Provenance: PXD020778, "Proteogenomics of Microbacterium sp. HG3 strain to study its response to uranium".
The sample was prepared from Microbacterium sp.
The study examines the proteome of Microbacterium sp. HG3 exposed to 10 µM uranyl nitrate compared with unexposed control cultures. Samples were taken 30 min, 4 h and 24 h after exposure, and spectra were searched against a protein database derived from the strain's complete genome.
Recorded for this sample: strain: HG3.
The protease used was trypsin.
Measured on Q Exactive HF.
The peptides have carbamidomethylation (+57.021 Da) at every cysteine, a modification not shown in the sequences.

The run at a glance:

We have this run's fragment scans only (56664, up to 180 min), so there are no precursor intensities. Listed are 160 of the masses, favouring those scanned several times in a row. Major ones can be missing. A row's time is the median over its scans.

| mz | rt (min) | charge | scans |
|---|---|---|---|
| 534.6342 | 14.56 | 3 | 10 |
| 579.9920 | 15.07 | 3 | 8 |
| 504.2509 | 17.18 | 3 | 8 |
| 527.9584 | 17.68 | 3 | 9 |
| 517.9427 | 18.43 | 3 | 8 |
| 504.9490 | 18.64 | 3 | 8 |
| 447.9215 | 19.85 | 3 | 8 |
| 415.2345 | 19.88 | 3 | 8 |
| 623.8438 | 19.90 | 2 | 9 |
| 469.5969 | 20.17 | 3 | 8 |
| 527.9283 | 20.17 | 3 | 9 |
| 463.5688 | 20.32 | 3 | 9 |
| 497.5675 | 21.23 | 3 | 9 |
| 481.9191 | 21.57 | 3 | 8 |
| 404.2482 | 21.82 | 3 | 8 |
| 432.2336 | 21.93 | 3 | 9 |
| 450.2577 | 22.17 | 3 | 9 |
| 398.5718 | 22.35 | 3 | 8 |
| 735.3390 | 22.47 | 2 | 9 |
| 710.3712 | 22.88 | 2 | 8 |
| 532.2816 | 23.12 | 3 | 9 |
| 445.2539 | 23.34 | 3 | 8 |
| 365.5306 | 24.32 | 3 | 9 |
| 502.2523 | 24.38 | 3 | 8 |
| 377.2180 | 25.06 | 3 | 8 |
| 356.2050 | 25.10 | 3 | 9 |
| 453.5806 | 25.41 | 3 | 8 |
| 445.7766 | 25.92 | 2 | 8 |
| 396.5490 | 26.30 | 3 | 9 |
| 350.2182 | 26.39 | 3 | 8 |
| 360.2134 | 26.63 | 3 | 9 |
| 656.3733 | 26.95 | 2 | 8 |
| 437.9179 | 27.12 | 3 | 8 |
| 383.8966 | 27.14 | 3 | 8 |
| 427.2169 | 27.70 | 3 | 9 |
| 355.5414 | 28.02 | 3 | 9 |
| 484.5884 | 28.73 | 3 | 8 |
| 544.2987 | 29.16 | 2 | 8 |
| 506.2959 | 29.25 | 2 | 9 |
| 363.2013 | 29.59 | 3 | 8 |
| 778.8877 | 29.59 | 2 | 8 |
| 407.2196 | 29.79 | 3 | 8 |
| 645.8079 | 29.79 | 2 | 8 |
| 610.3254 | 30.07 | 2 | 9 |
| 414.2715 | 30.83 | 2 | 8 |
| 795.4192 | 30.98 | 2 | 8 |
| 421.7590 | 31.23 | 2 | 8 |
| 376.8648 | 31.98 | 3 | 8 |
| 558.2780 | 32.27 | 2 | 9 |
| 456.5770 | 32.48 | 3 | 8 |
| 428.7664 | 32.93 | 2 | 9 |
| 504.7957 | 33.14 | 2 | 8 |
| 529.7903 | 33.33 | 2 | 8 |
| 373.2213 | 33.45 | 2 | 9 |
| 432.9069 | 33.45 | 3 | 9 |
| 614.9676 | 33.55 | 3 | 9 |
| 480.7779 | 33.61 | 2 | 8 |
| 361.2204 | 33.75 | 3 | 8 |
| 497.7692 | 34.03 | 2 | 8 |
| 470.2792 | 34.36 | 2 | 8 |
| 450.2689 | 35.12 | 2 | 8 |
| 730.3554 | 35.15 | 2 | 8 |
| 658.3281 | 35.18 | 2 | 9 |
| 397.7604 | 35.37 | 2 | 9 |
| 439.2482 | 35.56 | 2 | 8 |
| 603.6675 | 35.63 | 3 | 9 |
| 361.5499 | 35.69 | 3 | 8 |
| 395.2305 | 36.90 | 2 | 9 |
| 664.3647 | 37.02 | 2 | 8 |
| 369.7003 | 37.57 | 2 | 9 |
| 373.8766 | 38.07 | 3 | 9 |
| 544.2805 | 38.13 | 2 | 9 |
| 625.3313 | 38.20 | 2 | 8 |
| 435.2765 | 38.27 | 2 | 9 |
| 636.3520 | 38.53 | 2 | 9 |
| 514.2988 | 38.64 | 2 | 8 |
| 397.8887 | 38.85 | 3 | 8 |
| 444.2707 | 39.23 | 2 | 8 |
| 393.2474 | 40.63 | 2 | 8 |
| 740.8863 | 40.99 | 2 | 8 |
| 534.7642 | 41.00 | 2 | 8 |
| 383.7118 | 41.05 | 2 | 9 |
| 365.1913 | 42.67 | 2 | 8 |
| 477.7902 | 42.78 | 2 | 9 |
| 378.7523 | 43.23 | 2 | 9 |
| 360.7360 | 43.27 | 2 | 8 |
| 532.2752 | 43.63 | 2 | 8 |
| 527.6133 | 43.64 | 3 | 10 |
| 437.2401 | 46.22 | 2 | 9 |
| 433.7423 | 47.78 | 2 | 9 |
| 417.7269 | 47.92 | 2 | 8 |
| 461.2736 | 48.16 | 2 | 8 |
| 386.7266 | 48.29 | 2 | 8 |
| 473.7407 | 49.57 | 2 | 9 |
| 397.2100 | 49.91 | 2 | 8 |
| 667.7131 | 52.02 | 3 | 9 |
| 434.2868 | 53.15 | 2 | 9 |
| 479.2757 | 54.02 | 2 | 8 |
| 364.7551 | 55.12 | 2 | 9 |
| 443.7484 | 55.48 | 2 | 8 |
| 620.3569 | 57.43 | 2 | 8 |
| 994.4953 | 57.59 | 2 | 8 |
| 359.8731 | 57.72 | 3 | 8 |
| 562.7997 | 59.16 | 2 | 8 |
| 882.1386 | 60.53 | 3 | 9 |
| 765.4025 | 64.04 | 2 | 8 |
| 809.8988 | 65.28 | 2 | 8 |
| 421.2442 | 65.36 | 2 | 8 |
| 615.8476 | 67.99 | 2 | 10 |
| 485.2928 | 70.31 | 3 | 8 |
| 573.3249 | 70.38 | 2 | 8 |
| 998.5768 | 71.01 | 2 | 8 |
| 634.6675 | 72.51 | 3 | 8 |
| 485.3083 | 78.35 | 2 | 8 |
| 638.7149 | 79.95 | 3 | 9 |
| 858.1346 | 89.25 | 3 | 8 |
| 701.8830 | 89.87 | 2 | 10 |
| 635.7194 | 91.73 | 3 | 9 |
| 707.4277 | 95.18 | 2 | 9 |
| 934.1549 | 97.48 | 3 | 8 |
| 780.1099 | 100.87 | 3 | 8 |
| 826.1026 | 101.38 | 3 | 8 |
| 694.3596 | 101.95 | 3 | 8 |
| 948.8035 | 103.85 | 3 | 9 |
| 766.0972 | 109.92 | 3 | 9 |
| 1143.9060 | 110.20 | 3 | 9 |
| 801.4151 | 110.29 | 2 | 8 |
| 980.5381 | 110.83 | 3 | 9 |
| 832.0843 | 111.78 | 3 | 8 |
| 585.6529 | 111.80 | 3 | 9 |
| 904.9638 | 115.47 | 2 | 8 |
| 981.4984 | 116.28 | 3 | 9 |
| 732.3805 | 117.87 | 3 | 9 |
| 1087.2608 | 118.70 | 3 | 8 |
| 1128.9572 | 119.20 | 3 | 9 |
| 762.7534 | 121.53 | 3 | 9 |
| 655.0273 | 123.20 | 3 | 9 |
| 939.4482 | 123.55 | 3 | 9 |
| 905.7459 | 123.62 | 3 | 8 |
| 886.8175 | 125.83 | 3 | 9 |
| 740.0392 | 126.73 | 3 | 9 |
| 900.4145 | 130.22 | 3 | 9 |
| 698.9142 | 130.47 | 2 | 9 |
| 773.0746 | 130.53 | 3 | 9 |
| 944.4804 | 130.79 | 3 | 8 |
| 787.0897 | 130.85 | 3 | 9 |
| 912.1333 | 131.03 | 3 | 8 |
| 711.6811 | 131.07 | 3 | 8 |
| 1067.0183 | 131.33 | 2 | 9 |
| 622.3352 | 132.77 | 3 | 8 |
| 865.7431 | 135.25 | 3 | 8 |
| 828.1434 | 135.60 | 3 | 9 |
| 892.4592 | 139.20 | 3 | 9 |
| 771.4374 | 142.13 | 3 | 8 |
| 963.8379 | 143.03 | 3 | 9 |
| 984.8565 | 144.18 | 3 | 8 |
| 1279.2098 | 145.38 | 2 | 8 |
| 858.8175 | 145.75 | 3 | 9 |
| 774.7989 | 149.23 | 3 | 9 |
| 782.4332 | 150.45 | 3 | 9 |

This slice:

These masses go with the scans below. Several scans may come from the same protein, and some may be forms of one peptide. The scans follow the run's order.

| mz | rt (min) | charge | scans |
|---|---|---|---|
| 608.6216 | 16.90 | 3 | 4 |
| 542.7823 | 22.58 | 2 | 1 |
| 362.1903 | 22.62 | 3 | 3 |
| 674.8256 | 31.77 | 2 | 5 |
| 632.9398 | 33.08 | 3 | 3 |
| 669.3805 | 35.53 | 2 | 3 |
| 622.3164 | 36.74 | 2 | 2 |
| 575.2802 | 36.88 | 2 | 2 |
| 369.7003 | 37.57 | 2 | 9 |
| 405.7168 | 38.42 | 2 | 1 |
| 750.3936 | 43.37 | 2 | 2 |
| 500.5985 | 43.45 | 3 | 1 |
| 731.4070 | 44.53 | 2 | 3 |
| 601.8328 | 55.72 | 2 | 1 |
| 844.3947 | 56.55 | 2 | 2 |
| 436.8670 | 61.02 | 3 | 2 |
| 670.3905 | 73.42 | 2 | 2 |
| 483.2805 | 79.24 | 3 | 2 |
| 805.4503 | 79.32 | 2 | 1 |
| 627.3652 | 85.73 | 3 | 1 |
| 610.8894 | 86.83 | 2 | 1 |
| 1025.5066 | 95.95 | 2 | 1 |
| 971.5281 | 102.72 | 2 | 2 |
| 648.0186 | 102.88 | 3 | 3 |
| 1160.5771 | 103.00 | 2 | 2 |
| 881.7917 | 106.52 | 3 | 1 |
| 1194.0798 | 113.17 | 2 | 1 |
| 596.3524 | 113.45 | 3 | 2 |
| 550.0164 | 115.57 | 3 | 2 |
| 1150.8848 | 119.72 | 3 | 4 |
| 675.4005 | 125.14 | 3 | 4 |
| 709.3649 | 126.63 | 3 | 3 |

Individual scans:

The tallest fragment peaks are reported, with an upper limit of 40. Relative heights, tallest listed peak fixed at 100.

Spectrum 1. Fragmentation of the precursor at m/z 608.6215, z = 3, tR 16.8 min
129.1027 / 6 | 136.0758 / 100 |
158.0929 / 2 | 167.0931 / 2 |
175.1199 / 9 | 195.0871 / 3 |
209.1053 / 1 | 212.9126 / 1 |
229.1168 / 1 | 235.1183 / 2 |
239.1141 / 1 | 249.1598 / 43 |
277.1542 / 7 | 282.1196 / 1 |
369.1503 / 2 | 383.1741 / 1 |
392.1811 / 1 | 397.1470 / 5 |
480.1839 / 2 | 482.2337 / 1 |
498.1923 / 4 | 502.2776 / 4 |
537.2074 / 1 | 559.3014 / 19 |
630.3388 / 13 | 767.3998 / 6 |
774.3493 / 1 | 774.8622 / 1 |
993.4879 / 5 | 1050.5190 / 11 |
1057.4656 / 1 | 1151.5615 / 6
Peptide: YLDSGHTGPEHAGPVMR (0.99)
Fragment ions:
- 136.0758: immonium Y
- 158.0929: y1-NH3
- 167.0931: int(GH-CO)
- 175.1199: y1
- 195.0871: int(GH)
- 209.1053: int(HA)
- 229.1168: int(LD)
- 239.1141: int(HT)
- 249.1598: a2
- 277.1542: b2
- 282.1196: int(SGH)
- 392.1811: b3
- 397.1470: int(DSGH)
- 502.2776: y4
- 559.3014: y5
- 630.3388: y6
- 767.3998: y7
- 774.3493: b7
- 993.4879: y9
- 1050.5190: y10
- 1057.4656: b10
- 1151.5615: y11

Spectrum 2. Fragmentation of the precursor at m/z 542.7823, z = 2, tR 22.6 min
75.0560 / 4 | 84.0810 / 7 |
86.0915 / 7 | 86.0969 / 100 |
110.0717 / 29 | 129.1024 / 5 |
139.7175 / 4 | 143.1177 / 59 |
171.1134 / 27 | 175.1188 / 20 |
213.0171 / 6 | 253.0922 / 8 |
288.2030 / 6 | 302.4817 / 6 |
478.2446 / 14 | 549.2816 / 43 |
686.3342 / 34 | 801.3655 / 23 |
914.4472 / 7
Peptide: GIIDHATMAR (0.99)
Fragment ions:
- 86.0969: immonium L/I
- 110.0717: immonium H
- 143.1177: a2
- 171.1134: b2
- 175.1188: y1
- 253.0922: int(DH)
- 478.2446: y4
- 549.2816: y5
- 686.3342: y6
- 801.3655: y7
- 914.4472: y8

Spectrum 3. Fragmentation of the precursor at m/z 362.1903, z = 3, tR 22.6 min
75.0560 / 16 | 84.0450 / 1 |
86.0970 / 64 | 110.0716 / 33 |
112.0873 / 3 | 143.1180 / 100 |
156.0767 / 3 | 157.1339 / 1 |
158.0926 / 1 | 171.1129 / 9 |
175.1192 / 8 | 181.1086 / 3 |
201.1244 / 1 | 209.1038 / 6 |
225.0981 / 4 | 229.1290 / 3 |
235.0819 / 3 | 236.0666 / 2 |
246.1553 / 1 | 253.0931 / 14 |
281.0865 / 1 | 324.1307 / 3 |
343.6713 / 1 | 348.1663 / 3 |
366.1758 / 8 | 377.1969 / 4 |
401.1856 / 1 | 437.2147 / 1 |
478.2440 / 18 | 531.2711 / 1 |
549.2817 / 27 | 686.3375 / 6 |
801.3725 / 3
The same neutral mass as scan 2, in a different charge state and at about the same time. Shared peaks include scan 2's b2, y1, y4, y5, y6 and y7.
Peptide: GIIDHATMAR (0.99)
Fragment ions:
- 86.0970: immonium L/I
- 110.0716: immonium H
- 112.0873: immonium R-NH3
- 143.1180: a2
- 158.0926: y1-NH3
- 171.1129: b2
- 175.1192: y1
- 181.1086: int(HA-CO)
- 209.1038: int(HA)
- 225.0981: int(DH-CO)
- 229.1290: y2-NH3
- 246.1553: y2
- 253.0931: int(DH)
- 324.1307: int(DHA)
- 343.6713: y6^2
- 366.1758: int(IDH)
- 377.1969: y3
- 401.1856: y7^2
- 437.2147: int(IDHA)
- 478.2440: y4
- 531.2711: y5-H2O
- 549.2817: y5
- 686.3375: y6
- 801.3725: y7

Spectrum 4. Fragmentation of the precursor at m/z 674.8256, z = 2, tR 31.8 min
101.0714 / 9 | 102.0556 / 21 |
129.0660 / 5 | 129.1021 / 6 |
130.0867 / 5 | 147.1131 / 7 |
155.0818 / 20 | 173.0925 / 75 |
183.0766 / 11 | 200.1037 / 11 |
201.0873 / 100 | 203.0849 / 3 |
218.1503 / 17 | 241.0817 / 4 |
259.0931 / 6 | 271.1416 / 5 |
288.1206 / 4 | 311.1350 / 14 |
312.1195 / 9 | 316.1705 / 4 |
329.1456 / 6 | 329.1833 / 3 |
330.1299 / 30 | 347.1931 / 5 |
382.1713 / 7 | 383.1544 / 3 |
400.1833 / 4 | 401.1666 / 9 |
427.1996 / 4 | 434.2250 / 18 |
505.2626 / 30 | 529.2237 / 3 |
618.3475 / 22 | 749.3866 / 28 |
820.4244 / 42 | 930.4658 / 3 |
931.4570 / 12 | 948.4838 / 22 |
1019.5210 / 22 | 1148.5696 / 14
Peptide: AEEAQAMIASEAK (0.99)
Fragment ions:
- 101.0714: immonium Q
- 102.0556: immonium E
- 129.1021: y1-H2O
- 130.0867: y1-NH3
- 147.1131: y1
- 173.0925: a2
- 183.0766: b2-H2O
- 200.1037: int(AQ)
- 201.0873: b2
- 203.0849: int(AM)
- 218.1503: y2
- 241.0817: int(EE-H2O)
- 259.0931: int(EE)
- 271.1416: int(AQA)
- 288.1206: int(ASE)
- 311.1350: int(EAQ-H2O)
- 312.1195: b3-H2O
- 316.1705: int(AMI)
- 329.1456: int(EAQ)
- 329.1833: y3-H2O
- 330.1299: b3
- 347.1931: y3
- 383.1544: b4-H2O
- 400.1833: int(EAQA)
- 401.1666: b4
- 434.2250: y4
- 505.2626: y5
- 529.2237: b5
- 618.3475: y6
- 749.3866: y7
- 820.4244: y8
- 930.4658: y9-H2O
- 931.4570: y9-NH3
- 948.4838: y9
- 1019.5210: y10
- 1148.5696: y11

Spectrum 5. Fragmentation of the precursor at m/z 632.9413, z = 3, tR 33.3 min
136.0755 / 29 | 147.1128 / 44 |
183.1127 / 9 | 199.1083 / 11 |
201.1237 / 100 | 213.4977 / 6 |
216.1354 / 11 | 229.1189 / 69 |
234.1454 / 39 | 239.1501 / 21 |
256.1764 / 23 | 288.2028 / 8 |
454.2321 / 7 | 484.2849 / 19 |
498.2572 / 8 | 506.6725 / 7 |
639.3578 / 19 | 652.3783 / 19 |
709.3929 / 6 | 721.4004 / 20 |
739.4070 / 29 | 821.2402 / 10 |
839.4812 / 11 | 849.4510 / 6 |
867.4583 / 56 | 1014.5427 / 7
Peptide: unassigned

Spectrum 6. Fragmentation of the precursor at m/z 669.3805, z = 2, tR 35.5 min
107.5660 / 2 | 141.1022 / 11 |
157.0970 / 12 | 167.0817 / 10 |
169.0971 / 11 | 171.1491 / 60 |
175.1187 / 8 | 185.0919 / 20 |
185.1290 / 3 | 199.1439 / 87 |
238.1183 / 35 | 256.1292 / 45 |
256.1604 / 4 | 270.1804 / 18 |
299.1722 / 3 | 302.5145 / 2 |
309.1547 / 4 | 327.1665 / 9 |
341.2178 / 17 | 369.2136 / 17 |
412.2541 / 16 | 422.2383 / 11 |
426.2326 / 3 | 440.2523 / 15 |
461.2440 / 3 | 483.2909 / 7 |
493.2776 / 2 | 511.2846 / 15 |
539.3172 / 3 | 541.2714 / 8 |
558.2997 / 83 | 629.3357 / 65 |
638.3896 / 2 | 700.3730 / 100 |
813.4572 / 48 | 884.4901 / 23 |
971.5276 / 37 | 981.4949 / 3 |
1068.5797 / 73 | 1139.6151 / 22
Peptide: VVAPSALAAPGQTR (0.99)
Fragment ions:
- 141.1022: int(AP-CO)
- 157.0970: int(PS-CO)
- 167.0817: int(PS-H2O)
- 169.0971: int(AP)
- 171.1491: a2
- 175.1187: y1
- 185.0919: int(PS)
- 185.1290: int(AL)
- 199.1439: b2
- 238.1183: int(APS-H2O)
- 256.1292: int(APS)
- 270.1804: b3
- 327.1665: int(APSA)
- 369.2136: int(PSAL)
- 440.2523: int(PSALA)
- 461.2440: y4
- 511.2846: int(PSALAA)
- 541.2714: y5-NH3
- 558.2997: y5
- 629.3357: y6
- 638.3896: b7
- 700.3730: y7
- 813.4572: y8
- 884.4901: y9
- 971.5276: y10
- 1068.5797: y11
- 1139.6151: y12

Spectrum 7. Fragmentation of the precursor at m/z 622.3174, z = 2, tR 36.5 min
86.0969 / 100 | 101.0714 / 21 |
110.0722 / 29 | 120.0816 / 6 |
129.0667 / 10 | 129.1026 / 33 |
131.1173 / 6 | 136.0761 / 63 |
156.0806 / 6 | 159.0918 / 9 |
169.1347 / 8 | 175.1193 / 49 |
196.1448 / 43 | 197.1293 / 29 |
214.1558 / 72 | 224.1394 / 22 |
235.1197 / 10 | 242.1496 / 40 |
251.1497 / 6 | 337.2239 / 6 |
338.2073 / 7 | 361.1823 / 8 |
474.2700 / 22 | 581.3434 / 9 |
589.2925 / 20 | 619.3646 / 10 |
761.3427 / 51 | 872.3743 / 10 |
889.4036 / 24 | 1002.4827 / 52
Peptide: QILQGDDIADR (0.99)
Fragment ions:
- 86.0969: immonium L/I
- 101.0714: a1
- 175.1193: y1
- 214.1558: a2
- 224.1394: b2-H2O
- 242.1496: b2
- 337.2239: b3-H2O
- 338.2073: b3-NH3
- 361.1823: y3
- 474.2700: y4
- 589.2925: y5
- 761.3427: y7
- 872.3743: y8-NH3
- 889.4036: y8
- 1002.4827: y9

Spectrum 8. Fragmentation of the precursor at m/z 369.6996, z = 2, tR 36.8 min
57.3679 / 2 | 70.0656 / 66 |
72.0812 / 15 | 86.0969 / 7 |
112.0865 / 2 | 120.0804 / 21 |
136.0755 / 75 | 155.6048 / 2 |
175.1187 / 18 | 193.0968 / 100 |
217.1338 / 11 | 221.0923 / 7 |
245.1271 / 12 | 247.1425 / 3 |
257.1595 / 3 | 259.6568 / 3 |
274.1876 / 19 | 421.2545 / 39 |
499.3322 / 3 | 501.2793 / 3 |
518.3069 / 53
Peptide: unknown

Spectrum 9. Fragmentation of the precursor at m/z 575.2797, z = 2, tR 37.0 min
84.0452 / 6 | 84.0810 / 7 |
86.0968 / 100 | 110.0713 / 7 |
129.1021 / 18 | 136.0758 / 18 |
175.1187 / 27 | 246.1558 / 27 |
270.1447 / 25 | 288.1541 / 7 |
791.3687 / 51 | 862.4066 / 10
Peptide: SSIAPEGFDAR (0.90)
Fragment ions:
- 84.0452: immonium E-H2O
- 86.0968: immonium L/I
- 175.1187: y1
- 246.1558: y2
- 270.1447: b3-H2O
- 288.1541: b3
- 791.3687: y7
- 862.4066: y8

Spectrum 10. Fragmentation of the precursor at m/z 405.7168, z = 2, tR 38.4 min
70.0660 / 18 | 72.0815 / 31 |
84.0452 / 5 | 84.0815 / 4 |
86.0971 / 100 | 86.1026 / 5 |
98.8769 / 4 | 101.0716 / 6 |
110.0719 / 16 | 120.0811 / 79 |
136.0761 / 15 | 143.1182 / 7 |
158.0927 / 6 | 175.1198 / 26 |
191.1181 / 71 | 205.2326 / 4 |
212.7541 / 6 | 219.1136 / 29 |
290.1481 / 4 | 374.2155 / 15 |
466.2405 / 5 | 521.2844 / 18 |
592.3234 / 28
Peptide: AFAFAGAR (0.99)
Fragment ions:
- 120.0811: immonium F
- 158.0927: y1-NH3
- 175.1198: y1
- 191.1181: a2
- 219.1136: b2
- 290.1481: b3
- 374.2155: y4
- 521.2844: y5
- 592.3234: y6

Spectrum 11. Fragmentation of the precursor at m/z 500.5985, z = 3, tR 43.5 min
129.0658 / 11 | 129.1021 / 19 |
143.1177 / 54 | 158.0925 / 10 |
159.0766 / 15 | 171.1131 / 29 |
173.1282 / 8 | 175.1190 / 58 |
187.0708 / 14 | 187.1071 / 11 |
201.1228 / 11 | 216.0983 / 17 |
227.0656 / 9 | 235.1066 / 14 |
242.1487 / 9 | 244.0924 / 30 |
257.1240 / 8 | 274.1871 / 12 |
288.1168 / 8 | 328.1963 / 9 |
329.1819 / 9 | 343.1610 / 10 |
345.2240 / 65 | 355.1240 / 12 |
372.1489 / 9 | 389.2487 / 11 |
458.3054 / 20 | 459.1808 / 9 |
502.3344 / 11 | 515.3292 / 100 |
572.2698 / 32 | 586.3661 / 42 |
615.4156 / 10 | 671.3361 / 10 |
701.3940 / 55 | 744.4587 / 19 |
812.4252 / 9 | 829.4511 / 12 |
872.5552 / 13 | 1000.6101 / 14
Peptide: LSQQDVQDAGIAVR (0.99)
Fragment ions:
- 129.0658: int(AG)
- 158.0925: y1-NH3
- 159.0766: int(DA-CO)
- 173.1282: a2
- 175.1190: y1
- 187.0708: int(DA)
- 201.1228: b2
- 216.0983: int(SQ)
- 242.1487: int(AGI)
- 244.0924: int(QD)
- 257.1240: int(QQ)
- 274.1871: y2
- 328.1963: y3-NH3
- 329.1819: b3
- 343.1610: int(QDV)
- 345.2240: y3
- 372.1489: int(QQD)
- 458.3054: y4
- 459.1808: int(SQQD)
- 515.3292: y5
- 572.2698: b5
- 586.3661: y6
- 671.3361: b6
- 701.3940: y7
- 812.4252: y8-NH3
- 829.4511: y8
Likely interfering peptide: VADNTGAKELLTIR, 3+, precursor 500.95. Ions: b2 171.1131, y3 389.2487, y4 502.3344, y5 615.4156, y6 744.4587, y7 872.5552, y9 1000.6101

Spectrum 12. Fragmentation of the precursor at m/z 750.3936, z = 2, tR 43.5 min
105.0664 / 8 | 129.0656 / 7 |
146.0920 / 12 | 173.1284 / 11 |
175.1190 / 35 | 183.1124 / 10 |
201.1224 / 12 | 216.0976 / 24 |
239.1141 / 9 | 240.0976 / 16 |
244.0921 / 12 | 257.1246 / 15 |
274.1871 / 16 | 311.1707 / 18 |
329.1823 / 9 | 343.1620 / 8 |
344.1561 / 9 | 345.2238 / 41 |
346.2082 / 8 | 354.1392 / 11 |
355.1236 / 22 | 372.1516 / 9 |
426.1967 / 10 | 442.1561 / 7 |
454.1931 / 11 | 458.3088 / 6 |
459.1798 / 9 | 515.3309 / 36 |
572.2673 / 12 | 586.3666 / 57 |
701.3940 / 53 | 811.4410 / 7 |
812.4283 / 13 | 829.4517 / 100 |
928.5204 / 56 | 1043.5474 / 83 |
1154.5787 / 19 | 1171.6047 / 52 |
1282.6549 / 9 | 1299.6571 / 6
Same neutral mass as scan 11, in a different charge state and at about the same time. The peaks in common include scan 11's y1, y2, y3, y4, y5, y6, y7 and y8.
Peptide: LSQQDVQDAGIAVR (0.99)
Fragment ions:
- 129.0656: int(AG)
- 173.1284: a2
- 175.1190: y1
- 183.1124: b2-H2O
- 201.1224: b2
- 216.0976: int(SQ)
- 244.0921: int(QD)
- 257.1246: int(QQ)
- 274.1871: y2
- 311.1707: b3-H2O
- 329.1823: b3
- 343.1620: int(QDV)
- 344.1561: int(SQQ)
- 345.2238: y3
- 372.1516: int(QQD)
- 458.3088: y4
- 459.1798: int(SQQD)
- 515.3309: y5
- 572.2673: b5
- 586.3666: y6
- 701.3940: y7
- 811.4410: y8-H2O
- 812.4283: y8-NH3
- 829.4517: y8
- 928.5204: y9
- 1043.5474: y10
- 1154.5787: y11-NH3
- 1171.6047: y11
- 1299.6571: y12

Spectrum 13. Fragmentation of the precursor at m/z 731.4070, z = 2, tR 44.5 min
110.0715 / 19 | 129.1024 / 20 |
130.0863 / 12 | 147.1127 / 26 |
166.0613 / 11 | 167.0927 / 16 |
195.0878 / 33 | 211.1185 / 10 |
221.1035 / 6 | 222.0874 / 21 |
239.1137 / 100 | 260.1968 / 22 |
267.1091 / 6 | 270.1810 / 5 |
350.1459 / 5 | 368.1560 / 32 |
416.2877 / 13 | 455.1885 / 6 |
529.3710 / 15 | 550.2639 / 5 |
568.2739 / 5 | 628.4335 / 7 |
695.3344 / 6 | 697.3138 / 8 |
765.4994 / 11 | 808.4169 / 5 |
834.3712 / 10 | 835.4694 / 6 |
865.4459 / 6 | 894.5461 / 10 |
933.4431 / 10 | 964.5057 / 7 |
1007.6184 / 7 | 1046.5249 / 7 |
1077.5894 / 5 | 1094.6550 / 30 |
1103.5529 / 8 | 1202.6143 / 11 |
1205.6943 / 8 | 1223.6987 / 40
Peptide: THESLEHVLGVIK (0.99)
Fragment ions:
- 110.0715: immonium H
- 129.1024: y1-H2O
- 130.0863: y1-NH3
- 147.1127: y1
- 211.1185: a2
- 221.1035: b2-H2O
- 239.1137: b2
- 260.1968: y2
- 267.1091: int(HE)
- 270.1810: int(VLG)
- 350.1459: b3-H2O
- 368.1560: b3
- 416.2877: y4
- 455.1885: b4
- 529.3710: y5
- 550.2639: b5-H2O
- 568.2739: b5
- 628.4335: y6
- 697.3138: b6
- 765.4994: y7
- 834.3712: b7
- 894.5461: y8
- 933.4431: b8
- 1007.6184: y9
- 1046.5249: b9
- 1094.6550: y10
- 1103.5529: b10
- 1202.6143: b11
- 1205.6943: y11-H2O
- 1223.6987: y11

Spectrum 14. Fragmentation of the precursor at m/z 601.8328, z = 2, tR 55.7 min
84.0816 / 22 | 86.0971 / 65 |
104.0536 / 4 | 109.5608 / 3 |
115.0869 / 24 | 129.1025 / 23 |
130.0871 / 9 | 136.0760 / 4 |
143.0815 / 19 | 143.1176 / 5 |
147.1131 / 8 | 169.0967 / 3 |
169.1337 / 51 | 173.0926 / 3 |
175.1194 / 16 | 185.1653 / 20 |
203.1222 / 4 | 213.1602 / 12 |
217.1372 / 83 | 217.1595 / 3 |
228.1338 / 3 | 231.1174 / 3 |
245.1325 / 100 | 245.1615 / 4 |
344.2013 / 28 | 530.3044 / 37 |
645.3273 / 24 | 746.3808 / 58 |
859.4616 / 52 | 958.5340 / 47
Peptide: IMVLTN[+0.9840]GAGGIR (0.99)
Fragment ions:
- 86.0971: immonium L/I
- 104.0536: immonium M
- 175.1194: y1
- 185.1653: int(VL-CO)
- 203.1222: int(MV-CO)
- 213.1602: int(VL)
- 217.1372: a2
- 228.1338: int(GGI)
- 231.1174: int(MV)
- 245.1325: b2
- 344.2013: b3
- 530.3044: y6
- 645.3273: y7
- 746.3808: y8
- 859.4616: y9
- 958.5340: y10

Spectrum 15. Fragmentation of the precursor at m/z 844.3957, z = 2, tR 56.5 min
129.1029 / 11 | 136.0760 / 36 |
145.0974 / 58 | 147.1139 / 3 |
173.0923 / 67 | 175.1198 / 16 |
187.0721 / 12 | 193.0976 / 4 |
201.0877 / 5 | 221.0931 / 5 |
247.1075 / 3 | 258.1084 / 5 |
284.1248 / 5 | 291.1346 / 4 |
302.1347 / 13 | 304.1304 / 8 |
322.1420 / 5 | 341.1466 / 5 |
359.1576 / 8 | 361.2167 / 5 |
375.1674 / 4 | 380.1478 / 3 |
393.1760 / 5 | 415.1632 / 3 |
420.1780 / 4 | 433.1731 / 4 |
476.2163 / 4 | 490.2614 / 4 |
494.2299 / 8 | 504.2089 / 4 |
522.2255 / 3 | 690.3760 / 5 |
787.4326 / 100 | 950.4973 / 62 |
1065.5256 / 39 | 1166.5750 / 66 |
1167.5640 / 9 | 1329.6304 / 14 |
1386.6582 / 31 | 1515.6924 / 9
Peptide: TAEGYTDYPSLESVR (0.99)
Fragment ions:
- 136.0760: immonium Y
- 145.0974: a2
- 173.0923: b2
- 175.1198: y1
- 187.0721: int(EG)
- 193.0976: int(GY-CO)
- 201.0877: int(AE)
- 221.0931: int(GY)
- 258.1084: int(AEG)
- 284.1248: b3-H2O
- 302.1347: b3
- 304.1304: int(GYT-H2O)
- 322.1420: int(GYT)
- 341.1466: b4-H2O
- 359.1576: b4
- 361.2167: y3
- 380.1478: int(YTD)
- 490.2614: y4
- 504.2089: b5-H2O
- 522.2255: b5
- 690.3760: y6
- 787.4326: y7
- 950.4973: y8
- 1065.5256: y9
- 1166.5750: y10
- 1329.6304: y11
- 1386.6582: y12
- 1515.6924: y13

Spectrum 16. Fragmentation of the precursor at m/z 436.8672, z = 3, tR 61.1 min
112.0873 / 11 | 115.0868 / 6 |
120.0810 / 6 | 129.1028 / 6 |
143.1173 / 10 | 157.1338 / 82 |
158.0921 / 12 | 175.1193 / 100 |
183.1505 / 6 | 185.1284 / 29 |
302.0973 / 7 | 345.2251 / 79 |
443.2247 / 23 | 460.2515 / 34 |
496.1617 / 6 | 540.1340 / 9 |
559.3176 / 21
Peptide: M[+15.9949]TSPGSSANDAVR (0.90)
Fragment ions:
- 112.0873: immonium R-NH3
- 158.0921: y1-NH3
- 175.1193: y1
- 345.2251: y3
- 443.2247: y4-NH3
- 460.2515: y4

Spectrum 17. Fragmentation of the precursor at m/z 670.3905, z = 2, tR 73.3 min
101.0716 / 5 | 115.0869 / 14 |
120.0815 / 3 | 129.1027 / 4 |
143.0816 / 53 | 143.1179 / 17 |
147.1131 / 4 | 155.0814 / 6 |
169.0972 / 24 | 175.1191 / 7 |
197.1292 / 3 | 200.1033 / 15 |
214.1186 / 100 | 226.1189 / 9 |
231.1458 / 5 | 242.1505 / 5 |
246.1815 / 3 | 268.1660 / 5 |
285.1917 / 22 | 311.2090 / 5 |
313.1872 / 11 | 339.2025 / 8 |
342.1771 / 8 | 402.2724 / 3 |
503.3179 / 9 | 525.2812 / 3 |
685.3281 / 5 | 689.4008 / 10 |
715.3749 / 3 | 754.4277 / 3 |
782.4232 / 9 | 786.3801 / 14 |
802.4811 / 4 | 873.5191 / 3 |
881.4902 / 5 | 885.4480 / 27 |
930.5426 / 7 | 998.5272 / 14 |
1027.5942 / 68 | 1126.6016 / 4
Peptide: AAAVPGALWTGVVK (0.50); AAAVPGAIWTGVVK (0.50)
Fragment ions (top candidate):
- 115.0869: a2
- 129.1027: y1-H2O
- 143.0816: b2
- 147.1131: y1
- 155.0814: int(PG)
- 197.1292: int(VP)
- 214.1186: b3
- 226.1189: int(PGA)
- 242.1505: int(AAV)
- 246.1815: y2
- 268.1660: int(AVP)
- 285.1917: a4
- 313.1872: b4
- 339.2025: int(AAVP)
- 402.2724: y4
- 503.3179: y5
- 525.2812: int(PGALW)
- 689.4008: y6
- 802.4811: y7
- 873.5191: y8
- 930.5426: y9
- 1027.5942: y10

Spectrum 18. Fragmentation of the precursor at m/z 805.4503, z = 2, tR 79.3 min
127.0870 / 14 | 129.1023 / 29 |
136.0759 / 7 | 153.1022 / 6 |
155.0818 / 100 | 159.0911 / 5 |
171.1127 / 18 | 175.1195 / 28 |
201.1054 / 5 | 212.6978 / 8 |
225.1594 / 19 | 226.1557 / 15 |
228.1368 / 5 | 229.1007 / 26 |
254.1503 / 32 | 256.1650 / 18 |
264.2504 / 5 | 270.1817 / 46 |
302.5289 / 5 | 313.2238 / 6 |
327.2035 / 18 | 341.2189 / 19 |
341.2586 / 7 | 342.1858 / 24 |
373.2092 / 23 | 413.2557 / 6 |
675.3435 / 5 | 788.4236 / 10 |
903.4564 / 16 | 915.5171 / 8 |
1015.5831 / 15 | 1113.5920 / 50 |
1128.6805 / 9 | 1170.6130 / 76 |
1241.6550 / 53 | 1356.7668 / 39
Peptide: IGVVAGPLDLNTVADR (0.99)
Fragment ions:
- 153.1022: b2-H2O
- 171.1127: b2
- 175.1195: y1
- 228.1368: int(VAG)
- 256.1650: int(GVV)
- 270.1817: b3
- 327.2035: int(GVVA)
- 675.3435: y6
- 788.4236: y7
- 903.4564: y8
- 1113.5920: y10
- 1170.6130: y11
- 1241.6550: y12

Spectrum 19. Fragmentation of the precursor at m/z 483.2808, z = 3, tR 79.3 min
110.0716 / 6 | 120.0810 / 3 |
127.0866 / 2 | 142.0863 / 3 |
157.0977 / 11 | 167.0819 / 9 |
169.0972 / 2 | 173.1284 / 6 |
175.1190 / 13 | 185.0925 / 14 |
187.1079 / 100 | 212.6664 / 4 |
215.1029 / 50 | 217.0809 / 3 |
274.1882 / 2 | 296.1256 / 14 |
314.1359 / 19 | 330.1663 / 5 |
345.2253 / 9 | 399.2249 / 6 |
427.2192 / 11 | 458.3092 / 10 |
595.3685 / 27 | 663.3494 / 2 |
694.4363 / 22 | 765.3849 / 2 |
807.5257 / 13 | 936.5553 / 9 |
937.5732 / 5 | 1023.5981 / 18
Peptide: DVIPSEIVHLAVR (0.99)
Fragment ions:
- 110.0716: immonium H
- 157.0977: int(PS-CO)
- 167.0819: int(PS-H2O)
- 175.1190: y1
- 185.0925: int(PS)
- 187.1079: a2
- 215.1029: b2
- 217.0809: int(SE)
- 274.1882: y2
- 296.1256: int(PSE-H2O)
- 314.1359: int(PSE)
- 330.1663: int(SEI)
- 345.2253: y3
- 427.2192: int(IPSE)
- 458.3092: y4
- 595.3685: y5
- 663.3494: int(PSEIVH)
- 694.4363: y6
- 807.5257: y7
- 936.5553: y8
- 1023.5981: y9

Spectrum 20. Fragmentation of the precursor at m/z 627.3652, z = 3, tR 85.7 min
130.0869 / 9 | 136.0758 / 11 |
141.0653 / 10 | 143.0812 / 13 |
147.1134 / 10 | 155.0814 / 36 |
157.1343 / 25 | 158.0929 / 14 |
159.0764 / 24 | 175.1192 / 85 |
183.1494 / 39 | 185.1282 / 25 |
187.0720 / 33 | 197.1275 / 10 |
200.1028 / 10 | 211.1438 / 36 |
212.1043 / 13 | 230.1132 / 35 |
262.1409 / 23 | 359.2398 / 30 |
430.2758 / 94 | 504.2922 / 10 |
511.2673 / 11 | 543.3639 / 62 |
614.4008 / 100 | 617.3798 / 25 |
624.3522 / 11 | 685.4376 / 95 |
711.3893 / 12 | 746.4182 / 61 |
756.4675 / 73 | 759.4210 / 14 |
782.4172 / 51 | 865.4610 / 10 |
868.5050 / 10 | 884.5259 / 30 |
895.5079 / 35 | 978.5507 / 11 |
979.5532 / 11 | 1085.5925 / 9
Peptide: LPYHLSALTQAAAIAALR (0.99)
Fragment ions:
- 136.0758: immonium Y
- 141.0653: int(SA-H2O)
- 143.0812: int(AA)
- 157.1343: int(AL-CO)
- 158.0929: y1-NH3
- 159.0764: int(SA)
- 175.1192: y1
- 183.1494: a2
- 185.1282: int(AL)
- 200.1028: int(QA)
- 211.1438: b2
- 212.1043: int(TQ-H2O)
- 230.1132: int(TQ)
- 359.2398: y3
- 430.2758: y4
- 511.2673: b4
- 543.3639: y5
- 614.4008: y6
- 624.3522: b5
- 685.4376: y7
- 711.3893: b6
- 756.4675: y8
- 782.4172: b7
- 884.5259: y9
- 895.5079: b8
- 978.5507: b9-H2O
- 979.5532: b9-H2O 13C

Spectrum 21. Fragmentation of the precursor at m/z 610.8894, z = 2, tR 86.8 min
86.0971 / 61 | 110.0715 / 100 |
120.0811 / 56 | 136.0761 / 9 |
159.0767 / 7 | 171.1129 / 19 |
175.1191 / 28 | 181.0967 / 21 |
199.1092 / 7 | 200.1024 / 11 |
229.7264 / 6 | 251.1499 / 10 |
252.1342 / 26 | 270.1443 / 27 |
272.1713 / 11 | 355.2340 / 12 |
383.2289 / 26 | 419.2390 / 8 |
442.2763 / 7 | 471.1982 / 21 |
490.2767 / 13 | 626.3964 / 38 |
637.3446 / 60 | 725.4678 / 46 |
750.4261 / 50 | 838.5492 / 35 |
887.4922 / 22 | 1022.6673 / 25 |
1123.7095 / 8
Peptide: PTALLVALAVPR (0.99)
Fragment ions:
- 86.0971: immonium L/I
- 171.1129: a2
- 175.1191: y1
- 181.0967: b2-H2O
- 199.1092: b2
- 252.1342: b3-H2O
- 270.1443: b3
- 272.1713: y2
- 355.2340: a4
- 383.2289: b4
- 442.2763: y4
- 626.3964: y6
- 725.4678: y7
- 838.5492: y8
- 1022.6673: y10
- 1123.7095: y11

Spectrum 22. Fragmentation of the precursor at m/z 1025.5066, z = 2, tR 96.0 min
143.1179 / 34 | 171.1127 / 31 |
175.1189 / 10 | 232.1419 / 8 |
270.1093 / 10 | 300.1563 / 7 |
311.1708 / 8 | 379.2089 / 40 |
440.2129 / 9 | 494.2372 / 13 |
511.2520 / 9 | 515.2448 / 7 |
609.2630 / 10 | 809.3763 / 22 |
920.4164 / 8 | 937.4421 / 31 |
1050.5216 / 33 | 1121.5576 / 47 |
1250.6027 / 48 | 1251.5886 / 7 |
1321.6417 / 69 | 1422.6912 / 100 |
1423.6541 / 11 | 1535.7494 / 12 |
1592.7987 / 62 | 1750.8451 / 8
Peptide: AVESAGLTAEAIQTVDDFGR (0.99)
Fragment ions:
- 143.1179: a2
- 171.1127: b2
- 175.1189: y1
- 232.1419: y2
- 300.1563: b3
- 379.2089: y3
- 440.2129: b5-H2O
- 494.2372: y4
- 515.2448: b6
- 609.2630: y5
- 809.3763: y7
- 920.4164: y8-NH3
- 937.4421: y8
- 1050.5216: y9
- 1121.5576: y10
- 1250.6027: y11
- 1321.6417: y12
- 1422.6912: y13
- 1535.7494: y14
- 1592.7987: y15
- 1750.8451: y17

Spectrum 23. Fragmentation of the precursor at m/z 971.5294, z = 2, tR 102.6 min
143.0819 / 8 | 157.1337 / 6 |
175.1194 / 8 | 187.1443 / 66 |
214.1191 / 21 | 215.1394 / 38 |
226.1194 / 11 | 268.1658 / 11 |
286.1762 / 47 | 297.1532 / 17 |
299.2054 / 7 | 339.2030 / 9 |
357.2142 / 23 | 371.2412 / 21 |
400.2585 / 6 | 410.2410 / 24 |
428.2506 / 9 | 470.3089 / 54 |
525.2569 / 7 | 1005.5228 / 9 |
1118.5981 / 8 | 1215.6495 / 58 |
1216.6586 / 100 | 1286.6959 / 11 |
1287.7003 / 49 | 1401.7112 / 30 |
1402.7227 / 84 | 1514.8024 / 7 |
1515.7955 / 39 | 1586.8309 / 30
Peptide: TIAAAIDAPLWAYDVPVR (0.99)
Fragment ions:
- 143.0819: int(AA)
- 175.1194: y1
- 187.1443: a2
- 214.1191: int(AAA)
- 215.1394: b2
- 268.1658: b3-H2O
- 286.1762: b3
- 339.2030: b4-H2O
- 357.2142: b4
- 371.2412: y3
- 400.2585: a5
- 410.2410: b5-H2O
- 428.2506: b5
- 470.3089: y4
- 1005.5228: y8
- 1118.5981: y9
- 1215.6495: y10
- 1286.6959: y11
- 1401.7112: y12
- 1514.8024: y13

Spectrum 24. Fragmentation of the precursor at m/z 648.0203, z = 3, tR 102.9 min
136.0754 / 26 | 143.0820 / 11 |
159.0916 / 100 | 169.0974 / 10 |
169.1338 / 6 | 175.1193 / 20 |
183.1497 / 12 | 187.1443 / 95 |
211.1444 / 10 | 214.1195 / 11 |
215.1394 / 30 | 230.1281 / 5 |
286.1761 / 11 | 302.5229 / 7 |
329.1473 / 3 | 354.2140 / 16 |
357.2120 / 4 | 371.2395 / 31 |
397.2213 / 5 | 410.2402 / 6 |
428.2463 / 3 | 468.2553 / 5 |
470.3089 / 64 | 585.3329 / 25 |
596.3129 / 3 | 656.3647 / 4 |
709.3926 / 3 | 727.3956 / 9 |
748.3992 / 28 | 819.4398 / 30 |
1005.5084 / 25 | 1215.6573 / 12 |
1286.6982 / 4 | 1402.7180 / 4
The same neutral mass as scan 23, in a different charge state and at about the same time. Recurring here: that scan's b4, b5, y1, y3, y4, y8, y10 and y11.
Peptide: TIAAAIDAPLWAYDVPVR (0.99)
Fragment ions:
- 136.0754: immonium Y
- 143.0820: int(AA)
- 159.0916: immonium W
- 169.0974: int(AP)
- 175.1193: y1
- 183.1497: int(PL-CO)
- 187.1443: a2
- 211.1444: int(PL)
- 214.1195: int(AAA)
- 215.1394: b2
- 286.1761: b3
- 354.2140: y3-NH3
- 357.2120: b4
- 371.2395: y3
- 397.2213: int(PLW)
- 410.2402: b5-H2O
- 428.2463: b5
- 470.3089: y4
- 585.3329: y5
- 656.3647: b7
- 709.3926: b8-H2O
- 727.3956: b8
- 748.3992: y6
- 819.4398: y7
- 1005.5084: y8
- 1215.6573: y10
- 1286.6982: y11

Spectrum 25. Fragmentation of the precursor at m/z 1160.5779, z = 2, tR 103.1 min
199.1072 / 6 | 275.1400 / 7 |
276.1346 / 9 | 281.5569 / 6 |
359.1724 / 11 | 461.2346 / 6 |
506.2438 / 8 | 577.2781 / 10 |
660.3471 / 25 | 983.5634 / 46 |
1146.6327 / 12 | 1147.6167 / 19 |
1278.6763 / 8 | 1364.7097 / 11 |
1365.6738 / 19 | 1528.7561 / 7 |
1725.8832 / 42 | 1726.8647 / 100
Peptide: TAFGFAPTYSMYPLIAQGTGAR (0.60)
Fragment ions:
- 199.1072: int(PT)
- 276.1346: int(AFG)
- 359.1724: b4-H2O
- 506.2438: b5-H2O
- 577.2781: b6-H2O
- 660.3471: y7
- 983.5634: y10
- 1146.6327: y11
- 1364.7097: y13
- 1725.8832: y16

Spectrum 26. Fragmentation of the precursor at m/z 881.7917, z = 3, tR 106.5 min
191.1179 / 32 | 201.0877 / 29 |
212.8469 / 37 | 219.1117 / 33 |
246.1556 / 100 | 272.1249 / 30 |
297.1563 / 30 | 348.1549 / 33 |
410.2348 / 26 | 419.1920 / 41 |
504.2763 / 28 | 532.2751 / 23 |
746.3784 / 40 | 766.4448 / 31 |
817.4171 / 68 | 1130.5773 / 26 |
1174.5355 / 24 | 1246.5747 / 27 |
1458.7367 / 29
Peptide: FAEALPGAALATALVANNEAGTINDAR with an M+2 precursor (0.65); FAEALPGAALATALVAN[+0.9840]NEAGTINDAR with an M+1 precursor (0.10); FAEALPGAALATALVANN[+0.9840]EAGTINDAR with an M+1 precursor (0.10)
Fragment ions (top candidate):
- 191.1179: a2
- 201.0877: int(AE)
- 219.1117: b2
- 246.1556: y2
- 272.1249: int(AEA)
- 297.1563: int(PGAA)
- 348.1549: b3
- 419.1920: b4
- 532.2751: b5
- 746.3784: y7
- 817.4171: y8
- 1174.5355: y11

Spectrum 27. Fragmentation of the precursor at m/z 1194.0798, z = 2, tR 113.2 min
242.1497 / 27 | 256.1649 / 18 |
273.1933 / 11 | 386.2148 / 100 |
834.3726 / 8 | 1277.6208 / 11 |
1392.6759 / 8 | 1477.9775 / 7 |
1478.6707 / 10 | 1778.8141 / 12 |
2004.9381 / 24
Peptide: AALQPEWLSDSELLFADDPGGR (0.60)
Fragment ions:
- 242.1497: int(LQ)
- 256.1649: b3
- 386.2148: y4
- 834.3726: y8
- 1478.6707: y14

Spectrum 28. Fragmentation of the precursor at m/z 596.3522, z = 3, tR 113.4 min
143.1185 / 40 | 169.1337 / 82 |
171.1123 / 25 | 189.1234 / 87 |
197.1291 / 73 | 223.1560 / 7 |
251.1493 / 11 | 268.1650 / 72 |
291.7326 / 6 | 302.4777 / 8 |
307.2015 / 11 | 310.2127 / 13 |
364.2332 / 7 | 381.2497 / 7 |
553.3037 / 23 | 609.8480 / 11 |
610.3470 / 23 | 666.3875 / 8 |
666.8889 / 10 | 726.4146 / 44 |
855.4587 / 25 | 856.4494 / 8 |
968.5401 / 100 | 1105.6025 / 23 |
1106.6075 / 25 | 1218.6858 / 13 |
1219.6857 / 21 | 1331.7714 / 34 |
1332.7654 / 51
Peptide: IRDILDELHLLPVAVA (0.90)
Fragment ions:
- 169.1337: int(PV-CO)
- 171.1123: y2-H2O
- 189.1234: y2
- 197.1291: int(PV)
- 223.1560: int(LH-CO)
- 251.1493: int(LH)
- 268.1650: int(PVA)
- 310.2127: int(LPV)
- 364.2332: int(LHL)
- 381.2497: int(LPVA)
- 553.3037: b9^2
- 609.8480: b10^2
- 666.3875: b11^2
- 666.8889: b11^2 13C
- 726.4146: b6
- 855.4587: b7
- 968.5401: b8
- 1105.6025: b9
- 1106.6075: b9 13C
- 1218.6858: b10
- 1331.7714: b11
- 1332.7654: b11 13C

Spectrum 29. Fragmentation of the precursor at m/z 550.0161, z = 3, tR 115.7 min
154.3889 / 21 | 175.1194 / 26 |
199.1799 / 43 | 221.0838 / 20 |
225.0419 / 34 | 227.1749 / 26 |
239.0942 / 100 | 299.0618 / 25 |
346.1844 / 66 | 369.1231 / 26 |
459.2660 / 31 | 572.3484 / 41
Peptide: IILGPLAQGLVLLGNR with an M+1 precursor (0.90)
Fragment ions:
- 175.1194: y1
- 199.1799: a2
- 227.1749: b2
- 346.1844: y3
- 459.2660: y4
- 572.3484: y5

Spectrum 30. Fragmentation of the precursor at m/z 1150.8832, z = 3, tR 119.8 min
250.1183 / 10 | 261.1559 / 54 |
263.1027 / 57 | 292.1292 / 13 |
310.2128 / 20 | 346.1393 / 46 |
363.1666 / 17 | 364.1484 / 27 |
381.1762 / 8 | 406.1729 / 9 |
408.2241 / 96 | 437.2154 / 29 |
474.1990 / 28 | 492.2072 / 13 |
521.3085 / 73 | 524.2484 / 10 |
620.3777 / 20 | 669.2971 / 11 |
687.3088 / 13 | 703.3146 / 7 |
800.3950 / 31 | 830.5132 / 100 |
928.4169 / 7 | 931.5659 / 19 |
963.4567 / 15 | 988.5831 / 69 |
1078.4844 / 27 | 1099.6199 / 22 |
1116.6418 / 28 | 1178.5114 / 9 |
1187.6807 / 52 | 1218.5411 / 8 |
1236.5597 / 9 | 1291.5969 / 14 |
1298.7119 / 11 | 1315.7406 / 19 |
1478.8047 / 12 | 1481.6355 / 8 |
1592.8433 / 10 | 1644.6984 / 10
Peptide: DFTQPGGPQSYIYDASMNYQAQGTPLVIFGGK (0.99)
Fragment ions:
- 261.1559: y3
- 263.1027: b2
- 292.1292: int(YQ)
- 310.2128: int(PLV)
- 346.1393: b3-H2O
- 363.1666: int(YQA)
- 364.1484: b3
- 406.1729: int(NYQ)
- 408.2241: y4
- 437.2154: int(PGGPQ)
- 474.1990: b4-H2O
- 492.2072: b4
- 521.3085: y5
- 524.2484: int(PGGPQS)
- 620.3777: y6
- 830.5132: y8
- 928.4169: b9
- 931.5659: y9
- 988.5831: y10
- 1099.6199: y11-NH3
- 1116.6418: y11
- 1178.5114: b11
- 1187.6807: y12
- 1291.5969: b12
- 1298.7119: y13-NH3
- 1315.7406: y13
- 1478.8047: y14
- 1592.8433: y15

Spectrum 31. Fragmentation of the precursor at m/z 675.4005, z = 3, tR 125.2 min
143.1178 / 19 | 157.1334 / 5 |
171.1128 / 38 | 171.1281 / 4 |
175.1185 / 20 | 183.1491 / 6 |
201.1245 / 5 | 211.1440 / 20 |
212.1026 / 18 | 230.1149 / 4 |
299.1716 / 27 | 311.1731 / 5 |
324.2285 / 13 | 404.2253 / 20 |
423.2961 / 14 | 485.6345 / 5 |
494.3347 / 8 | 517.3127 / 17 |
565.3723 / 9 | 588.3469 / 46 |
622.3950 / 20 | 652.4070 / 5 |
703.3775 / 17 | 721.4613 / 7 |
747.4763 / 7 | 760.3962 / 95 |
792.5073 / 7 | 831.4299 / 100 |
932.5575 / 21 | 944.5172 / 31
Peptide: unassigned

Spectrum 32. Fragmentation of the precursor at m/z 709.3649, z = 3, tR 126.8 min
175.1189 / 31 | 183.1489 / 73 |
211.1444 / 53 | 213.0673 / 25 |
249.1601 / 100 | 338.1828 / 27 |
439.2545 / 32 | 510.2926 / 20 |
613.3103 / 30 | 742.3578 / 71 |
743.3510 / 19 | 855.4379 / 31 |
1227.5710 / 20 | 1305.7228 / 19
Peptide: YLPLIDAIGDAELEQFYR (0.90)
Fragment ions:
- 175.1189: y1
- 183.1489: int(LP-CO)
- 211.1444: int(LP)
- 249.1601: a2
- 338.1828: y2
- 439.2545: int(PLID)
- 510.2926: int(PLIDA)
- 613.3103: y4
- 742.3578: y5
- 855.4379: y6
- 1227.5710: y10

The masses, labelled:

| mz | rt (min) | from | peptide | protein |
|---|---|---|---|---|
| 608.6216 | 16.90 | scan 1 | YLDSGHTGPEHAGPVMR | - |
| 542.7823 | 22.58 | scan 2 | GIIDHATMAR | Dihydrodipicolinate synthase family protein (A0A4Y4B659) |
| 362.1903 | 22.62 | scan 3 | GIIDHATMAR | Dihydrodipicolinate synthase family protein (A0A4Y4B659) |
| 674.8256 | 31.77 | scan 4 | AEEAQAMIASEAK | - |
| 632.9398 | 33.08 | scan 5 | unassigned | - |
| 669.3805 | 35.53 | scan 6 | VVAPSALAAPGQTR | Alkene reductase (A0A4Y4BDB6) |
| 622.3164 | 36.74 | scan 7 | QILQGDDIADR | - |
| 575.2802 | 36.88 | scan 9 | SSIAPEGFDAR | - |
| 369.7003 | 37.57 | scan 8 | unassigned | - |
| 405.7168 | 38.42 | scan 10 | AFAFAGAR | Histidinol-phosphate transaminase (A0ACD4B9I5) |
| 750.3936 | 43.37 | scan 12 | LSQQDVQDAGIAVR | - |
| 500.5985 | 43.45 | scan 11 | LSQQDVQDAGIAVR | - |
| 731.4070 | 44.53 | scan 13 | THESLEHVLGVIK | - |
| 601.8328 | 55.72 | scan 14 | IMVLTN[+0.9840]GAGGIR | Purine-nucleoside phosphorylase (A0ACD4BA13) |
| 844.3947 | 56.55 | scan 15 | TAEGYTDYPSLESVR | Alkene reductase (A0A4Y4BDB6) |
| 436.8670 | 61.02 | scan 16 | M[+15.9949]TSPGSSANDAVR | - |
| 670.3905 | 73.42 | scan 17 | AAAVPGALWTGVVK (I or L uncertain) | Protoporphyrinogen oxidase (A0AAD3ZYL8) |
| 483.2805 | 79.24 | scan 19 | DVIPSEIVHLAVR | - |
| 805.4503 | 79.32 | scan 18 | IGVVAGPLDLNTVADR | - |
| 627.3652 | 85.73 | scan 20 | LPYHLSALTQAAAIAALR | Histidinol-phosphate transaminase (A0ACD4B9I5) |
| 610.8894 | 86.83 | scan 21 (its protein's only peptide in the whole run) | PTALLVALAVPR | thiL (rests on one peptide) |
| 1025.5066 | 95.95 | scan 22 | AVESAGLTAEAIQTVDDFGR | - |
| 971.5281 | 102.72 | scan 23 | TIAAAIDAPLWAYDVPVR | Dihydrodipicolinate synthase family protein (A0A4Y4B659) |
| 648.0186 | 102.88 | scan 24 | TIAAAIDAPLWAYDVPVR | Dihydrodipicolinate synthase family protein (A0A4Y4B659) |
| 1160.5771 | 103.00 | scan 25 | TAFGFAPTYSMYPLIAQGTGAR (uncertain) | Histidinol-phosphate transaminase (A0ACD4B9I5), if the peptide is right |
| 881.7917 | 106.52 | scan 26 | FAEALPGAALATALVANNEAGTINDAR with an M+2 precursor (uncertain) | - |
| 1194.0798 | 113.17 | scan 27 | AALQPEWLSDSELLFADDPGGR (uncertain) | - |
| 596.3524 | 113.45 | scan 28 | IRDILDELHLLPVAVA | Dihydrodipicolinate synthase family protein (A0A4Y4B659) |
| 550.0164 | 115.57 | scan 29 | IILGPLAQGLVLLGNR with an M+1 precursor | - |
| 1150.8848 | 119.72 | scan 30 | DFTQPGGPQSYIYDASMNYQAQGTPLVIFGGK | - |
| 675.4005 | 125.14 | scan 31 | unassigned | - |
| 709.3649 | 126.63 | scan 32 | YLPLIDAIGDAELEQFYR | - |

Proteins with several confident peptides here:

- Scans 2, 3, 23, 24 and 28: 3 peptides of Dihydrodipicolinate synthase family protein (MLI01_02780, A0A4Y4B659, Microbacterium maritypicum). These scans cover residues 129-146, 278-287 and 300-315 of its 315 residues.
- Scans 6 and 15: 2 peptides of Alkene reductase (MLI01_27880, A0A4Y4BDB6, Microbacterium maritypicum). These scans cover residues 115-128 and 345-359 of its 362 residues.
- Scans 10 and 20: 2 peptides of Histidinol-phosphate transaminase (NMQ05_06555, A0ACD4B9I5, Microbacterium maritypicum). These scans cover residues 225-232 and 251-268 of its 361 residues. Scan 25 may belong here too.